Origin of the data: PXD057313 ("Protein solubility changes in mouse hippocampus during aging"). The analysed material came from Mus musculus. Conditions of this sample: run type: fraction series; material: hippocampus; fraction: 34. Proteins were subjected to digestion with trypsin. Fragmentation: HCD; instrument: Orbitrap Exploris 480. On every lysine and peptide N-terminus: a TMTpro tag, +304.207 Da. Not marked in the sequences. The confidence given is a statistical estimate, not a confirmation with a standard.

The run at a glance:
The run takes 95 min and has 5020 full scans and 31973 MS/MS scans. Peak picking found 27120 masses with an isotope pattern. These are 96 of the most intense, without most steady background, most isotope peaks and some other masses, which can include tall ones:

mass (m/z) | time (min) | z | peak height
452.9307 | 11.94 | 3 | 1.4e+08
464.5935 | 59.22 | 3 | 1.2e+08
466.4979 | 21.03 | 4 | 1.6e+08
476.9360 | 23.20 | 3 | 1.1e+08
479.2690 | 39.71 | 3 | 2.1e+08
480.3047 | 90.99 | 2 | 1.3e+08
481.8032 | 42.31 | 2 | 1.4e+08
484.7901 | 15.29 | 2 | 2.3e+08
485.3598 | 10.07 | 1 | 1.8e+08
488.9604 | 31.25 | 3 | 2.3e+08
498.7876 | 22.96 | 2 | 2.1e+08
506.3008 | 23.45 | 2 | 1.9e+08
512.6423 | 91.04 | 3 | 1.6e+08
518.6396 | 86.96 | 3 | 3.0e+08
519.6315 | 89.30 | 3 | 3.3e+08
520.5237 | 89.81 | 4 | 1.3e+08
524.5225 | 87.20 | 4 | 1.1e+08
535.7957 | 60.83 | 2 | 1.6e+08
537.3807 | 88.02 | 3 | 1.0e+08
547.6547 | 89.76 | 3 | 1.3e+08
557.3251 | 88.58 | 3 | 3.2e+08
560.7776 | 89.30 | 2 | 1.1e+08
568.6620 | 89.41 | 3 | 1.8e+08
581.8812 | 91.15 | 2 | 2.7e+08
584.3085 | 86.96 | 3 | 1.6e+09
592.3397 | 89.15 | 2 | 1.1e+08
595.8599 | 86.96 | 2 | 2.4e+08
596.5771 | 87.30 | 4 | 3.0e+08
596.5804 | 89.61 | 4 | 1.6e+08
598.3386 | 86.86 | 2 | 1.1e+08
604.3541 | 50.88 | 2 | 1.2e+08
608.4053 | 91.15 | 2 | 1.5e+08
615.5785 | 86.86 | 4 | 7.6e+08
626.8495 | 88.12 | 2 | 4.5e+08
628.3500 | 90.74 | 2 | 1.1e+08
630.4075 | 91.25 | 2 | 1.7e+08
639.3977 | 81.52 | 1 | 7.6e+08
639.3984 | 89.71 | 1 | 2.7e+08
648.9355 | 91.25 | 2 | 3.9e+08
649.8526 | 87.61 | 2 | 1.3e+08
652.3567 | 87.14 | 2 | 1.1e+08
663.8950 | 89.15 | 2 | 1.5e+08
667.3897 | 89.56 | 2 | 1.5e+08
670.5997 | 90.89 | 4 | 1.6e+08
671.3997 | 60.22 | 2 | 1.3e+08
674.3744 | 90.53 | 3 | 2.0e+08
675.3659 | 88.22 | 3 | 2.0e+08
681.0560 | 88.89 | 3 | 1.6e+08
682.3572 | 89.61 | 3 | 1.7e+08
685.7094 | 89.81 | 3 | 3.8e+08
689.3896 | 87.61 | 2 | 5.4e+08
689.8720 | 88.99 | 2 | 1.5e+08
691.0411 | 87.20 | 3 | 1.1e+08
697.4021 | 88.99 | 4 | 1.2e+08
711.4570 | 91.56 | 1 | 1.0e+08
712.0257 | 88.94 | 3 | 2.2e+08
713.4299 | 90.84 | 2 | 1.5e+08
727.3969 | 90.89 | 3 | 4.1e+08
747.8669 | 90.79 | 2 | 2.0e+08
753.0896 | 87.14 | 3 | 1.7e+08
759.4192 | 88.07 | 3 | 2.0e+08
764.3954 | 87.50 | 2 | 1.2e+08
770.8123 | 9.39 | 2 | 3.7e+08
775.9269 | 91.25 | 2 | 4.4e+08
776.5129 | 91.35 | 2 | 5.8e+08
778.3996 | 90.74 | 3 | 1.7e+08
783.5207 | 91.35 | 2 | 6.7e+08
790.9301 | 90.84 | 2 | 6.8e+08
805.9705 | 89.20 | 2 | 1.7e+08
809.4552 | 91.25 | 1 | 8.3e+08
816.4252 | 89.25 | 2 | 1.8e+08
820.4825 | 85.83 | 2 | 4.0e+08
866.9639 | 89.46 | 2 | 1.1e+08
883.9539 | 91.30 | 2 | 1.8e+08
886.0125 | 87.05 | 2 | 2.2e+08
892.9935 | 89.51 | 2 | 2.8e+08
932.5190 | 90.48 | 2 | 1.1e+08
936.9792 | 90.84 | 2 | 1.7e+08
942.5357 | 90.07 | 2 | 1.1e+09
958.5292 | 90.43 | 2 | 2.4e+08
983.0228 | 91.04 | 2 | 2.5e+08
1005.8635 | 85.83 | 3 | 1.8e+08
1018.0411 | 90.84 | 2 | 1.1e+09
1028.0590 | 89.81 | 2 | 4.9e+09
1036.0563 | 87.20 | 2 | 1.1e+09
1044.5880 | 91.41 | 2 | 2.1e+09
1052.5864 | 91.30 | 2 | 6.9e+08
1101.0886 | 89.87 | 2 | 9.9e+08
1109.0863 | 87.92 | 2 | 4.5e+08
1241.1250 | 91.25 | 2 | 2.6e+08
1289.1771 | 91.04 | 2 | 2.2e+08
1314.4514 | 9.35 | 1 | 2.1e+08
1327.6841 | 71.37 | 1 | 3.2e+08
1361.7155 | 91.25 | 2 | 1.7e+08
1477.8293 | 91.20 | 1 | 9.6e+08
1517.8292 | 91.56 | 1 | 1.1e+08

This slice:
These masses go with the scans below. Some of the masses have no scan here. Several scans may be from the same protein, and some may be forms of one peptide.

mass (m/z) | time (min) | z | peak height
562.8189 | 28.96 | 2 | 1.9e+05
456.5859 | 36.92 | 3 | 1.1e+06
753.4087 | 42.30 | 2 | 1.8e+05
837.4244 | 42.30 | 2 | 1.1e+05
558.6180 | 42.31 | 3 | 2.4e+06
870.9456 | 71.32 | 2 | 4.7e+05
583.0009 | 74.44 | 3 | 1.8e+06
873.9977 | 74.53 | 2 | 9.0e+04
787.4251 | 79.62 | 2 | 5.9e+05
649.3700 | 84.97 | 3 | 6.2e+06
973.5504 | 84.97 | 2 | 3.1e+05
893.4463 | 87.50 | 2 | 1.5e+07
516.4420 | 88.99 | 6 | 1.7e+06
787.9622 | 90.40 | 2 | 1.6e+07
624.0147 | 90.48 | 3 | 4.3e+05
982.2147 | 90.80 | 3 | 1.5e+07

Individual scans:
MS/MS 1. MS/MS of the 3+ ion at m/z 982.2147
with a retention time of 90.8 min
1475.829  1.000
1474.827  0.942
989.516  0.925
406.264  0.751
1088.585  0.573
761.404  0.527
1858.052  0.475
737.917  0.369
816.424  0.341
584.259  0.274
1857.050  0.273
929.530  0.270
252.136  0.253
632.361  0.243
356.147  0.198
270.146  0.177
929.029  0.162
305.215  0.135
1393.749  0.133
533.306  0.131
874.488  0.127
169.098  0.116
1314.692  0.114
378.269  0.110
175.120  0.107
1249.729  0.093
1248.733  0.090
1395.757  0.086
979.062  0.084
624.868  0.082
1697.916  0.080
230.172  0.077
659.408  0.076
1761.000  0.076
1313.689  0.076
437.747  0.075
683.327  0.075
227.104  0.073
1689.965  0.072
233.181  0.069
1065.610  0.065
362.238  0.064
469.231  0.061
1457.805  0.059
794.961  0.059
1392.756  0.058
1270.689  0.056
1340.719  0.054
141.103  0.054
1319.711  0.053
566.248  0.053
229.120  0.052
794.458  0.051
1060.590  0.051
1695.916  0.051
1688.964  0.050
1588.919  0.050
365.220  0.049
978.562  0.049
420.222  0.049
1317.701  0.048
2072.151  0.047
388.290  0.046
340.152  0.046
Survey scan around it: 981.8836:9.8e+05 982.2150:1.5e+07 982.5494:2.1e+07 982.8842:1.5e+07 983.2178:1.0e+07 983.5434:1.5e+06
Fragment ions: PA-28 internal = 141.103 | PA internal = 169.098 | y1 = 175.120 | PE internal = 227.104 | ID internal = 229.120 | PAT-18 internal = 252.136 | PAT internal = 270.146 | tag ion = 305.215 | PEE internal = 356.147 | a1 = 378.269 | b1 = 406.264 | y4 = 420.222 | PEEI internal = 469.231 | y5 = 533.306 | PEEID internal = 584.259 | y9^2 = 624.868 | b3 = 632.361 | PEK internal = 659.408 | PEEIDV internal = 683.327 | y11^2 = 737.917 | b4 = 761.404 | y12^2 = 794.458 | y12^2 iso1 = 794.961 | y8 = 816.424 | b5 = 874.488 | y15^2 = 929.029 | y15^2 iso1 = 929.530 | y16^2 = 978.562 | y16^2 iso1 = 979.062 | b6 = 989.516 | a7 = 1060.590 | b7 = 1088.585 | y9 = 1248.733 | y9 iso1 = 1249.729 | y11-17 = 1457.805 | y11 = 1474.827 | y11 iso1 = 1475.829 | y13 = 1688.964 | y13 iso1 = 1689.965 | y15 = 1857.050 | y15 iso1 = 1858.052
Call: TPEEIDVPATIPEKPGELSASR [0.99]
Protein: Ras-specific guanine nucleotide-releasing factor 1 (Rasgrf1, P27671)

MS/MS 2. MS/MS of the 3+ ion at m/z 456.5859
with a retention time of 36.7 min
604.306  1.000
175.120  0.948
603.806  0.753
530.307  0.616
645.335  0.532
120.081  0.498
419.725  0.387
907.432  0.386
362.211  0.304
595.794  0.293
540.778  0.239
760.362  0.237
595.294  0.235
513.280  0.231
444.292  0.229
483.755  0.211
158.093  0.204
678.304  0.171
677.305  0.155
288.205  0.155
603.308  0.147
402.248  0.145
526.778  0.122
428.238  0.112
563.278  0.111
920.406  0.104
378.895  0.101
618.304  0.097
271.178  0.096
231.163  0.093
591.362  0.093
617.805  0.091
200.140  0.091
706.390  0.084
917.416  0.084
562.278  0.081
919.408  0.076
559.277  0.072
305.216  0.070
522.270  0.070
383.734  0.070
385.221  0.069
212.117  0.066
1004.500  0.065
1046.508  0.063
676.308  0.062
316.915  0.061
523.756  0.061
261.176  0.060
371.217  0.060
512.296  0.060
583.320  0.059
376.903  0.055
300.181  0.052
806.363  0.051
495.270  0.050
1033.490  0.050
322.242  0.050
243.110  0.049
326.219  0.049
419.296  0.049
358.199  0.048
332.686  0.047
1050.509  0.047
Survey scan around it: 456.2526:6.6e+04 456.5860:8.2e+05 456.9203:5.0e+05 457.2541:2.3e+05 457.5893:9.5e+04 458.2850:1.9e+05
Fragment ions: F immonium = 120.081 | y1-17 = 158.093 | y1 = 175.120 | b1^2 = 231.163 | QN internal = 243.110 | y2-17 = 271.178 | y2 = 288.205 | tag ion = 305.216 | b3^2 = 362.211 | y3-17 = 385.221 | y3 = 402.248 | b4^2 = 419.725 | b5^2 = 483.755 | y4-18 = 512.296 | y4-17 = 513.280 | y4 = 530.307 | b6^2 = 540.778 | b2-17 = 591.362 | y5 = 645.335 | b3-17 = 706.390 | y6 = 760.362 | y7 = 907.432
Call: RFDDQNLR [0.99]
Protein: Isoform 3 of Formin-like protein 2 (Fmnl2, A2APV2-3)

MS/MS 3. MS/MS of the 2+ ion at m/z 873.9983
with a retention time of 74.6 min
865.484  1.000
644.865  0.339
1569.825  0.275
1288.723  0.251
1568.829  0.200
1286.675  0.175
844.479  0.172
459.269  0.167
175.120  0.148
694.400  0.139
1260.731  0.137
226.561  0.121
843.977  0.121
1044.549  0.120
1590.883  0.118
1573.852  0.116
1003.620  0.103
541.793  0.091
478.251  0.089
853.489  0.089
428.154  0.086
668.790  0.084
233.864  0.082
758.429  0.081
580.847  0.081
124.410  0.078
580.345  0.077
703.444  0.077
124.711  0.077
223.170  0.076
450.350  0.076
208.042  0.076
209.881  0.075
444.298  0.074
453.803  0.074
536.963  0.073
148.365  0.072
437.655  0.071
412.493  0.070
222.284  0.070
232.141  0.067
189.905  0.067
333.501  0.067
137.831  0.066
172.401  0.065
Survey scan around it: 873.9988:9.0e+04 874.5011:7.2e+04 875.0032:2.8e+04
Fragment ions: y1 = 175.120 | y2 = 232.141 | y4 = 459.269 | b7^2 = 580.345 | b7^2 iso1 = 580.847 | b8^2 = 644.865 | b9^2 = 694.400 | b3 = 703.444 | b10^2 = 758.429 | precursor-17^2 = 865.484 | y9 = 1044.549 | a8 = 1260.731 | y11 = 1286.675 | b8 = 1288.723
Call: RLESQLQEVQGR [0.99]
Protein: Myosin-14 (Myh14, Q6URW6)

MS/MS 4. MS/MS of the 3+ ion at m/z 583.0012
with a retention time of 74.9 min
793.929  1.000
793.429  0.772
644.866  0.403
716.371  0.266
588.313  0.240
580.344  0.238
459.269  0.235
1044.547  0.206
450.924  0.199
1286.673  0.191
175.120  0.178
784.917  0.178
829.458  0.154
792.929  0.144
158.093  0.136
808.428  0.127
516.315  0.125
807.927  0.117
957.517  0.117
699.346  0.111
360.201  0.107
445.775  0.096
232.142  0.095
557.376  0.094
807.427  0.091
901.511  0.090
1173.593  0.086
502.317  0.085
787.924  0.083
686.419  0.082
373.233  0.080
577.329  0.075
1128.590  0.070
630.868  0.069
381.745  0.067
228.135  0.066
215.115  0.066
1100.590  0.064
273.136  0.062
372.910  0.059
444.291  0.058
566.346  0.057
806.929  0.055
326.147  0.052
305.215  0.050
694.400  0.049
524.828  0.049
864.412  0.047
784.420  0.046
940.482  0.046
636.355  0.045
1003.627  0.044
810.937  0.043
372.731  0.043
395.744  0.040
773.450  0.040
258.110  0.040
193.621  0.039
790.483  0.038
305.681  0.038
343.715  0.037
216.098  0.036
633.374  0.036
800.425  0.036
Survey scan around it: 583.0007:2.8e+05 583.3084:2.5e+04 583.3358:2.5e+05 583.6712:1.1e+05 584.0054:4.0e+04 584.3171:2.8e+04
Same neutral mass as scan 3, at another charge and at about the same time. Shared peaks include scan 3's b7^2, b8^2, b9^2, y1, y2, y4, y9 and y11.
Fragment ions: y1-17 = 158.093 | y1 = 175.120 | y2-17 = 215.115 | SQ internal = 216.098 | VQ internal = 228.135 | y2 = 232.142 | QE internal = 258.110 | tag ion = 305.215 | b3-17^2 = 343.715 | y3 = 360.201 | b4^2 = 395.744 | y4 = 459.269 | b6^2 = 516.315 | b2-17 = 557.376 | precursor-17^3 = 577.329 | b7^2 = 580.344 | y5 = 588.313 | b8-17^2 = 636.355 | b8^2 = 644.866 | b3-17 = 686.419 | b9^2 = 694.400 | y6-17 = 699.346 | y6 = 716.371 | b4-17 = 773.450 | b4 = 790.483 | y7 = 829.458 | b5-17 = 901.511 | y8-17 = 940.482 | y8 = 957.517 | y9 = 1044.547 | y10 = 1173.593 | y11 = 1286.673
Call: RLESQLQEVQGR [0.99]
Protein: Myosin-14 (Myh14, Q6URW6)

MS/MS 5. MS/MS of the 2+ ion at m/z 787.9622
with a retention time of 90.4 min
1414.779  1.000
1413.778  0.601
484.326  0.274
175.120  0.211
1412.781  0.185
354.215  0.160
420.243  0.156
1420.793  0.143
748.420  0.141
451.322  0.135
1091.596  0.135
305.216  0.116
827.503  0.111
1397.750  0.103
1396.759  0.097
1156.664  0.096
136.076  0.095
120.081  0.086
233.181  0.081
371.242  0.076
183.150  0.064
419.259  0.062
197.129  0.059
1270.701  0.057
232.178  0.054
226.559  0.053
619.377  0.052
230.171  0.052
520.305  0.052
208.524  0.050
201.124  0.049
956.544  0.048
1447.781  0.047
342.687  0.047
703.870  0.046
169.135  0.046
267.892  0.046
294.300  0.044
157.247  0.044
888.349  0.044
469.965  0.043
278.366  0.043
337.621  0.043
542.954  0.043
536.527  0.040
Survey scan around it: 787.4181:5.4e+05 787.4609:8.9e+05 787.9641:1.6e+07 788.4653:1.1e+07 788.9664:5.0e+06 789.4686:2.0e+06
Fragment ions: y1 = 175.120 | tag ion = 305.216 | y3-17 = 354.215 | y3 = 371.242 | b1 = 419.259 | y4 = 484.326 | b2 = 520.305 | b3 = 619.377 | b4 = 748.420 | y7 = 827.503 | y8 = 956.544 | b7 = 1091.596 | y10 = 1156.664
Call: NTVEITELPVR [0.99]
Protein: DNA topoisomerase 2-beta (Top2b, Q64511)

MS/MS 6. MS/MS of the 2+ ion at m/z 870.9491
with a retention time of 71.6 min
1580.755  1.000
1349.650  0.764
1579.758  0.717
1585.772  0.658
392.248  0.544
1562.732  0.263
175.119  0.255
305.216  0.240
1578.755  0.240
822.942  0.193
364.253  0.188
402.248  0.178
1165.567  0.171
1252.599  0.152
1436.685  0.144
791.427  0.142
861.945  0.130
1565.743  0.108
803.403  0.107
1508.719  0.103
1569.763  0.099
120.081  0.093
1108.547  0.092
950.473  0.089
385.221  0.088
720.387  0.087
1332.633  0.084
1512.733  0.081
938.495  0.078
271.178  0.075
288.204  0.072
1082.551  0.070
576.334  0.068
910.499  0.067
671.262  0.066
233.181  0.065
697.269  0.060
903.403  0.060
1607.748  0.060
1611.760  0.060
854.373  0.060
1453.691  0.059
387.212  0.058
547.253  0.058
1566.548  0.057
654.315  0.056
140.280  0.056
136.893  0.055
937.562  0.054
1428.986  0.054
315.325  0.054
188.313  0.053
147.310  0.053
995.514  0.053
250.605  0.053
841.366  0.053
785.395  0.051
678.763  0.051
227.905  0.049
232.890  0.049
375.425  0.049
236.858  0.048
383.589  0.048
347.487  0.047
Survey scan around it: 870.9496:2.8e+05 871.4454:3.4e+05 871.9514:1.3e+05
Fragment ions: F immonium = 120.081 | y1 = 175.119 | y2-17 = 271.178 | y2 = 288.204 | tag ion = 305.216 | a1 = 364.253 | y3-17 = 385.221 | b1 = 392.248 | y3 = 402.248 | PSGSAF internal = 547.253 | b3 = 576.334 | b5 = 720.387 | y7-18 = 785.395 | b6 = 791.427 | y7 = 803.403 | precursor-18^2 = 861.945 | a7 = 910.499 | b7 = 938.495 | y8 = 950.473 | b8 = 995.514 | b9 = 1082.551 | y10 = 1108.547 | y11 = 1165.567 | y12 = 1252.599 | y13-17 = 1332.633 | y13 = 1349.650 | b12 = 1453.691
Call: SPSGSAFGSQENLR [0.99]
Protein: Dedicator of cytokinesis protein 7 (Dock7, Q8R1A4)

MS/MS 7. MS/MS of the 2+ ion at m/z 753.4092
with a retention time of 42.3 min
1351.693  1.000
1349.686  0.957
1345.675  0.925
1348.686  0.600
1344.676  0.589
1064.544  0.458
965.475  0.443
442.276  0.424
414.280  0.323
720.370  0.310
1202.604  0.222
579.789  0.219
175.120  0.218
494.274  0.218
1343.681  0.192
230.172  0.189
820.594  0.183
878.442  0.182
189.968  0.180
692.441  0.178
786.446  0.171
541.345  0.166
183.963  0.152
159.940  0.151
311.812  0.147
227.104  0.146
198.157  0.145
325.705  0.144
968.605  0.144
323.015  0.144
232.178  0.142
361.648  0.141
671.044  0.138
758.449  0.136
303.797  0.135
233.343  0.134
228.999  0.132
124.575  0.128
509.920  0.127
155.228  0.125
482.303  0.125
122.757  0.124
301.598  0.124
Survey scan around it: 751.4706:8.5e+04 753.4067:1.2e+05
Fragment ions: y1 = 175.120 | a1 = 414.280 | b1 = 442.276 | y4 = 494.274 | b2 = 541.345 | y6 = 720.370 | a5 = 758.449 | b5 = 786.446 | y8 = 878.442 | y9 = 965.475 | y10 = 1064.544
Call: HVSSAPEFATR [0.99]
Protein: Mitochondrial nicotinamide adenine dinucleotide transporter SLC25A51 (Slc25a51, Q5HZI9)

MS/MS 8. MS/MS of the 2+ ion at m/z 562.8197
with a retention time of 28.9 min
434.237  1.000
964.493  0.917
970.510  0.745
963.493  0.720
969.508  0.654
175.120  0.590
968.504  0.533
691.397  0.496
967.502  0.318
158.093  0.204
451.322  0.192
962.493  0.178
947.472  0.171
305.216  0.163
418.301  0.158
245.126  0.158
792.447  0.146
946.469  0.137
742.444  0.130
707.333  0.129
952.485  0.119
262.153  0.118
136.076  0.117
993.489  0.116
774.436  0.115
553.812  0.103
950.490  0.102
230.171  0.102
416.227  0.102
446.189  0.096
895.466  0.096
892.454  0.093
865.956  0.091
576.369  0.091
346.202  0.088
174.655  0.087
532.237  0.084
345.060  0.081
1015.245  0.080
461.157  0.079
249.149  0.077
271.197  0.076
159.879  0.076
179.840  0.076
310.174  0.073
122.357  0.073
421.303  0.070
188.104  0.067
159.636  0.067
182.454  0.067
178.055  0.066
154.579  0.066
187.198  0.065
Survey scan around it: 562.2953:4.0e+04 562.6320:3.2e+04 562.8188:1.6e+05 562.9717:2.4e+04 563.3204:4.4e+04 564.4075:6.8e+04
Fragment ions: y1-17 = 158.093 | y1 = 175.120 | y2-17 = 245.126 | y2 = 262.153 | tag ion = 305.216 | y4-18 = 416.227 | b1 = 418.301 | y4 = 434.237 | y5-17 = 532.237 | precursor-18^2 = 553.812 | b3 = 576.369 | b4 = 691.397 | y7 = 707.333 | b5-18 = 774.436 | b5 = 792.447
Call: LSADTASR [0.99]
Protein: Multiple epidermal growth factor-like domains protein 8 (Megf8, P60882)

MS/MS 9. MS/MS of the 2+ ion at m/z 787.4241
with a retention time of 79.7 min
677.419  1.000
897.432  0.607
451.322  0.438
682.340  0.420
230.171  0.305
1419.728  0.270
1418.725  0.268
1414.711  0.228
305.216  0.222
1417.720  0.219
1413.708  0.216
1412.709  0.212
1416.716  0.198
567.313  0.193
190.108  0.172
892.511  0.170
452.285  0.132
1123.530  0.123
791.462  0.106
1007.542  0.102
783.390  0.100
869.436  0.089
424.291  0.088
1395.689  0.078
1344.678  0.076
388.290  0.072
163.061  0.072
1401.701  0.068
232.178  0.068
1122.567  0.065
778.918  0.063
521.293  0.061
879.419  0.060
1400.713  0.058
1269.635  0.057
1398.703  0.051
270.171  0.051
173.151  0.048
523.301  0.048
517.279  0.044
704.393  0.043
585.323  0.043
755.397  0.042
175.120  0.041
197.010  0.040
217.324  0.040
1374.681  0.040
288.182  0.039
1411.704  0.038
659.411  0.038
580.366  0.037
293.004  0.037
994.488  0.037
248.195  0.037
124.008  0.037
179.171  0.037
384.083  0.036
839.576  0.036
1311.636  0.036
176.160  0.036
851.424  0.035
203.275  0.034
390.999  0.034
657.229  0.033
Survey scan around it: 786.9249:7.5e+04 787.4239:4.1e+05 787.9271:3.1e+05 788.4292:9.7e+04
Fragment ions: tag ion = 305.216 | a1 = 424.291 | y1 = 451.322 | b1 = 452.285 | b2 = 567.313 | y2 = 580.366 | y3-18 = 659.411 | y3 = 677.419 | b3 = 682.340 | a4 = 755.397 | precursor-17^2 = 778.918 | b4 = 783.390 | y4 = 791.462 | a5 = 869.436 | b5-18 = 879.419 | y5 = 892.511 | b5 = 897.432 | b6 = 994.488 | y6 = 1007.542 | y7 = 1122.567 | b7 = 1123.530
Call: FDDTNPEK [0.99]
Protein: Bifunctional glutamate/proline--tRNA ligase (Eprs1, Q8CGC7) (or a close relative)

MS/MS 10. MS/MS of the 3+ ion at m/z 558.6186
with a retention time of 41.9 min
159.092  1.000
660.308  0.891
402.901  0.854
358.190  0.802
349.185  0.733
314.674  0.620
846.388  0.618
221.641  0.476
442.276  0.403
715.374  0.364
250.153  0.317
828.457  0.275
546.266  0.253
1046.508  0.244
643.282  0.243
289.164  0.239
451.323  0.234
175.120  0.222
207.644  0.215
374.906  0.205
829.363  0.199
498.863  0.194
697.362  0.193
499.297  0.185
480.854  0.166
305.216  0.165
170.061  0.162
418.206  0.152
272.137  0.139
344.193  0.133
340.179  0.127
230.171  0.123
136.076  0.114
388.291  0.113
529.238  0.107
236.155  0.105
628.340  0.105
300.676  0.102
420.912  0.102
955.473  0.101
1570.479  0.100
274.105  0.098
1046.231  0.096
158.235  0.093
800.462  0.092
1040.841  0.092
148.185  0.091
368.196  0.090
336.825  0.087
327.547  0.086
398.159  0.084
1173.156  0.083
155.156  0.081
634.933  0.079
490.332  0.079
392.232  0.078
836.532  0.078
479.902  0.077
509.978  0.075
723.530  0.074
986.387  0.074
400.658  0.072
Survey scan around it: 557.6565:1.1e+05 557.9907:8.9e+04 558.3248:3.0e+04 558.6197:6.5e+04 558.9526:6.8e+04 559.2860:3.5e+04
Fragment ions: W immonium = 159.092 | y1 = 175.120 | b1^2 = 221.641 | b2^2 = 250.153 | y2-17 = 272.137 | GES internal = 274.105 | y2 = 289.164 | tag ion = 305.216 | b3^2 = 314.674 | b4-18^2 = 349.185 | b4^2 = 358.190 | y3 = 418.206 | b1 = 442.276 | b2 = 499.297 | y4-17 = 529.238 | y4 = 546.266 | b3 = 628.340 | y5-17 = 643.282 | y5 = 660.308 | b4-18 = 697.362 | b4 = 715.374 | a5 = 800.462 | b5 = 828.457 | y6-17 = 829.363 | y6 = 846.388 | y8 = 1046.508
Call: HGESLWNQENR [0.99]
Protein: Phosphoglycerate mutase 2 (Pgam2, O70250)

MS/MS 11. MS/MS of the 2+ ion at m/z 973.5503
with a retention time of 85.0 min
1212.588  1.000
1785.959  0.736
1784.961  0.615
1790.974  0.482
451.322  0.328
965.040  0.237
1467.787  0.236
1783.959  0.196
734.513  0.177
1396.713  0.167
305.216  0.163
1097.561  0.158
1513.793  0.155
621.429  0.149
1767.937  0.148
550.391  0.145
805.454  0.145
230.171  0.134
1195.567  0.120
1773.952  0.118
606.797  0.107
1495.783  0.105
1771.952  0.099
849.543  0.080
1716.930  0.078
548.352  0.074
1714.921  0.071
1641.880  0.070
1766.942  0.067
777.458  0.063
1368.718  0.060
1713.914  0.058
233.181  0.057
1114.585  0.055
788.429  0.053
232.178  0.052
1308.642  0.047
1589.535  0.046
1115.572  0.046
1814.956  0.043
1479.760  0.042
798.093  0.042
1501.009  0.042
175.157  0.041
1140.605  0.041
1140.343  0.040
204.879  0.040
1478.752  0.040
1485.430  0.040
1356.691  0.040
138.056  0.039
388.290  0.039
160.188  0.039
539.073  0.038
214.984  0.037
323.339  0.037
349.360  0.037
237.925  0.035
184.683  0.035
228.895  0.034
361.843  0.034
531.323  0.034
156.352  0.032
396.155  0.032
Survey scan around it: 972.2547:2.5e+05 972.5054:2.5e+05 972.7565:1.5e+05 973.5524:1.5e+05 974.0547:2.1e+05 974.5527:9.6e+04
Fragment ions: tag ion = 305.216 | y1 = 451.322 | b2-17 = 531.323 | b2 = 548.352 | y2 = 550.391 | b7^2 = 606.797 | y3 = 621.429 | y4 = 734.513 | a4 = 777.458 | b4-17 = 788.429 | b4 = 805.454 | y5 = 849.543 | precursor-17^2 = 965.040 | b6 = 1097.561 | b7-17 = 1195.567 | b7 = 1212.588 | b8-17 = 1308.642 | a9 = 1368.718 | b9 = 1396.713 | a10 = 1467.787 | b10-17 = 1478.752 | b10-17 iso1 = 1479.760 | b10 = 1495.783
Call: SRQEYEDIAVK [0.99]
Protein: UDP-N-acetylglucosamine--peptide N-acetylglucosaminyltransferase 110 kDa subunit (Ogt, Q8CGY8)

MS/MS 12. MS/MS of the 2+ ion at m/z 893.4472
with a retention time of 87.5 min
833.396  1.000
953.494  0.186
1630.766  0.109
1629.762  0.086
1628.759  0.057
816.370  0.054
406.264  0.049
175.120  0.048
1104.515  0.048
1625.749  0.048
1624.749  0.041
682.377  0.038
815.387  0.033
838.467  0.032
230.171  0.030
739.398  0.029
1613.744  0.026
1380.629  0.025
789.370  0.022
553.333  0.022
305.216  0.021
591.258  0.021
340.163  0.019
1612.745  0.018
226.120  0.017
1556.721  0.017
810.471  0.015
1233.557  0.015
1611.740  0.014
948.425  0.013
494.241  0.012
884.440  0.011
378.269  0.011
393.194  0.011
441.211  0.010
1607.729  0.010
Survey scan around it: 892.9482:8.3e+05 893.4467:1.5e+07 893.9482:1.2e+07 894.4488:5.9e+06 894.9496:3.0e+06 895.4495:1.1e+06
Fragment ions: y1 = 175.120 | PQ internal = 226.120 | tag ion = 305.216 | PQN internal = 340.163 | a1 = 378.269 | y3 = 393.194 | b1 = 406.264 | PQNT internal = 441.211 | y4 = 494.241 | b2 = 553.333 | y5-17 = 591.258 | b3 = 682.377 | b4 = 739.398 | a5 = 810.471 | y7-18 = 815.387 | y7-17 = 816.370 | y7 = 833.396 | b5 = 838.467 | precursor-18^2 = 884.440 | y8 = 948.425 | b6 = 953.494 | y10 = 1104.515 | y11 = 1233.557 | y12 = 1380.629
Call: TFEGVDPQNTSMR [0.99]
Protein: Rab GDP dissociation inhibitor alpha (Gdi1, P50396)

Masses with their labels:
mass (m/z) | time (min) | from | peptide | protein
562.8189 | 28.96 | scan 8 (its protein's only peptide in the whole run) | LSADTASR | Megf8 (rests on one peptide)
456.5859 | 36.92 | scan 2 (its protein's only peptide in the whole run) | RFDDQNLR | Fmnl2 (rests on one peptide)
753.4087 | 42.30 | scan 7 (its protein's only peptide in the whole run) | HVSSAPEFATR | Slc25a51 (rests on one peptide)
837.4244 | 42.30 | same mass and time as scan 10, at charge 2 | HGESLWNQENR | Pgam2
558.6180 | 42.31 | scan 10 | HGESLWNQENR | Pgam2
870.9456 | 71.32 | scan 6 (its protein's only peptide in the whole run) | SPSGSAFGSQENLR | Dock7 (rests on one peptide)
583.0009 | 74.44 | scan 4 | RLESQLQEVQGR | Myh14
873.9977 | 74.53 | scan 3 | RLESQLQEVQGR | Myh14
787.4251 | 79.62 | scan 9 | FDDTNPEK | Eprs1 (or a close relative)
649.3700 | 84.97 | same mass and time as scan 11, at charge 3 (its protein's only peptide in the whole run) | SRQEYEDIAVK | Ogt (rests on one peptide)
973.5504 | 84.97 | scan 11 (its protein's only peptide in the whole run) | SRQEYEDIAVK | Ogt (rests on one peptide)
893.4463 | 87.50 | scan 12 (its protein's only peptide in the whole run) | TFEGVDPQNTSMR | Gdi1 (rests on one peptide)
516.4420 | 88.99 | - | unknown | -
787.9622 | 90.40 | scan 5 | NTVEITELPVR | Top2b
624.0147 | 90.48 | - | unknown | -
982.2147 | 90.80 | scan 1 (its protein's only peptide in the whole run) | TPEEIDVPATIPEKPGELSASR | Rasgrf1 (rests on one peptide)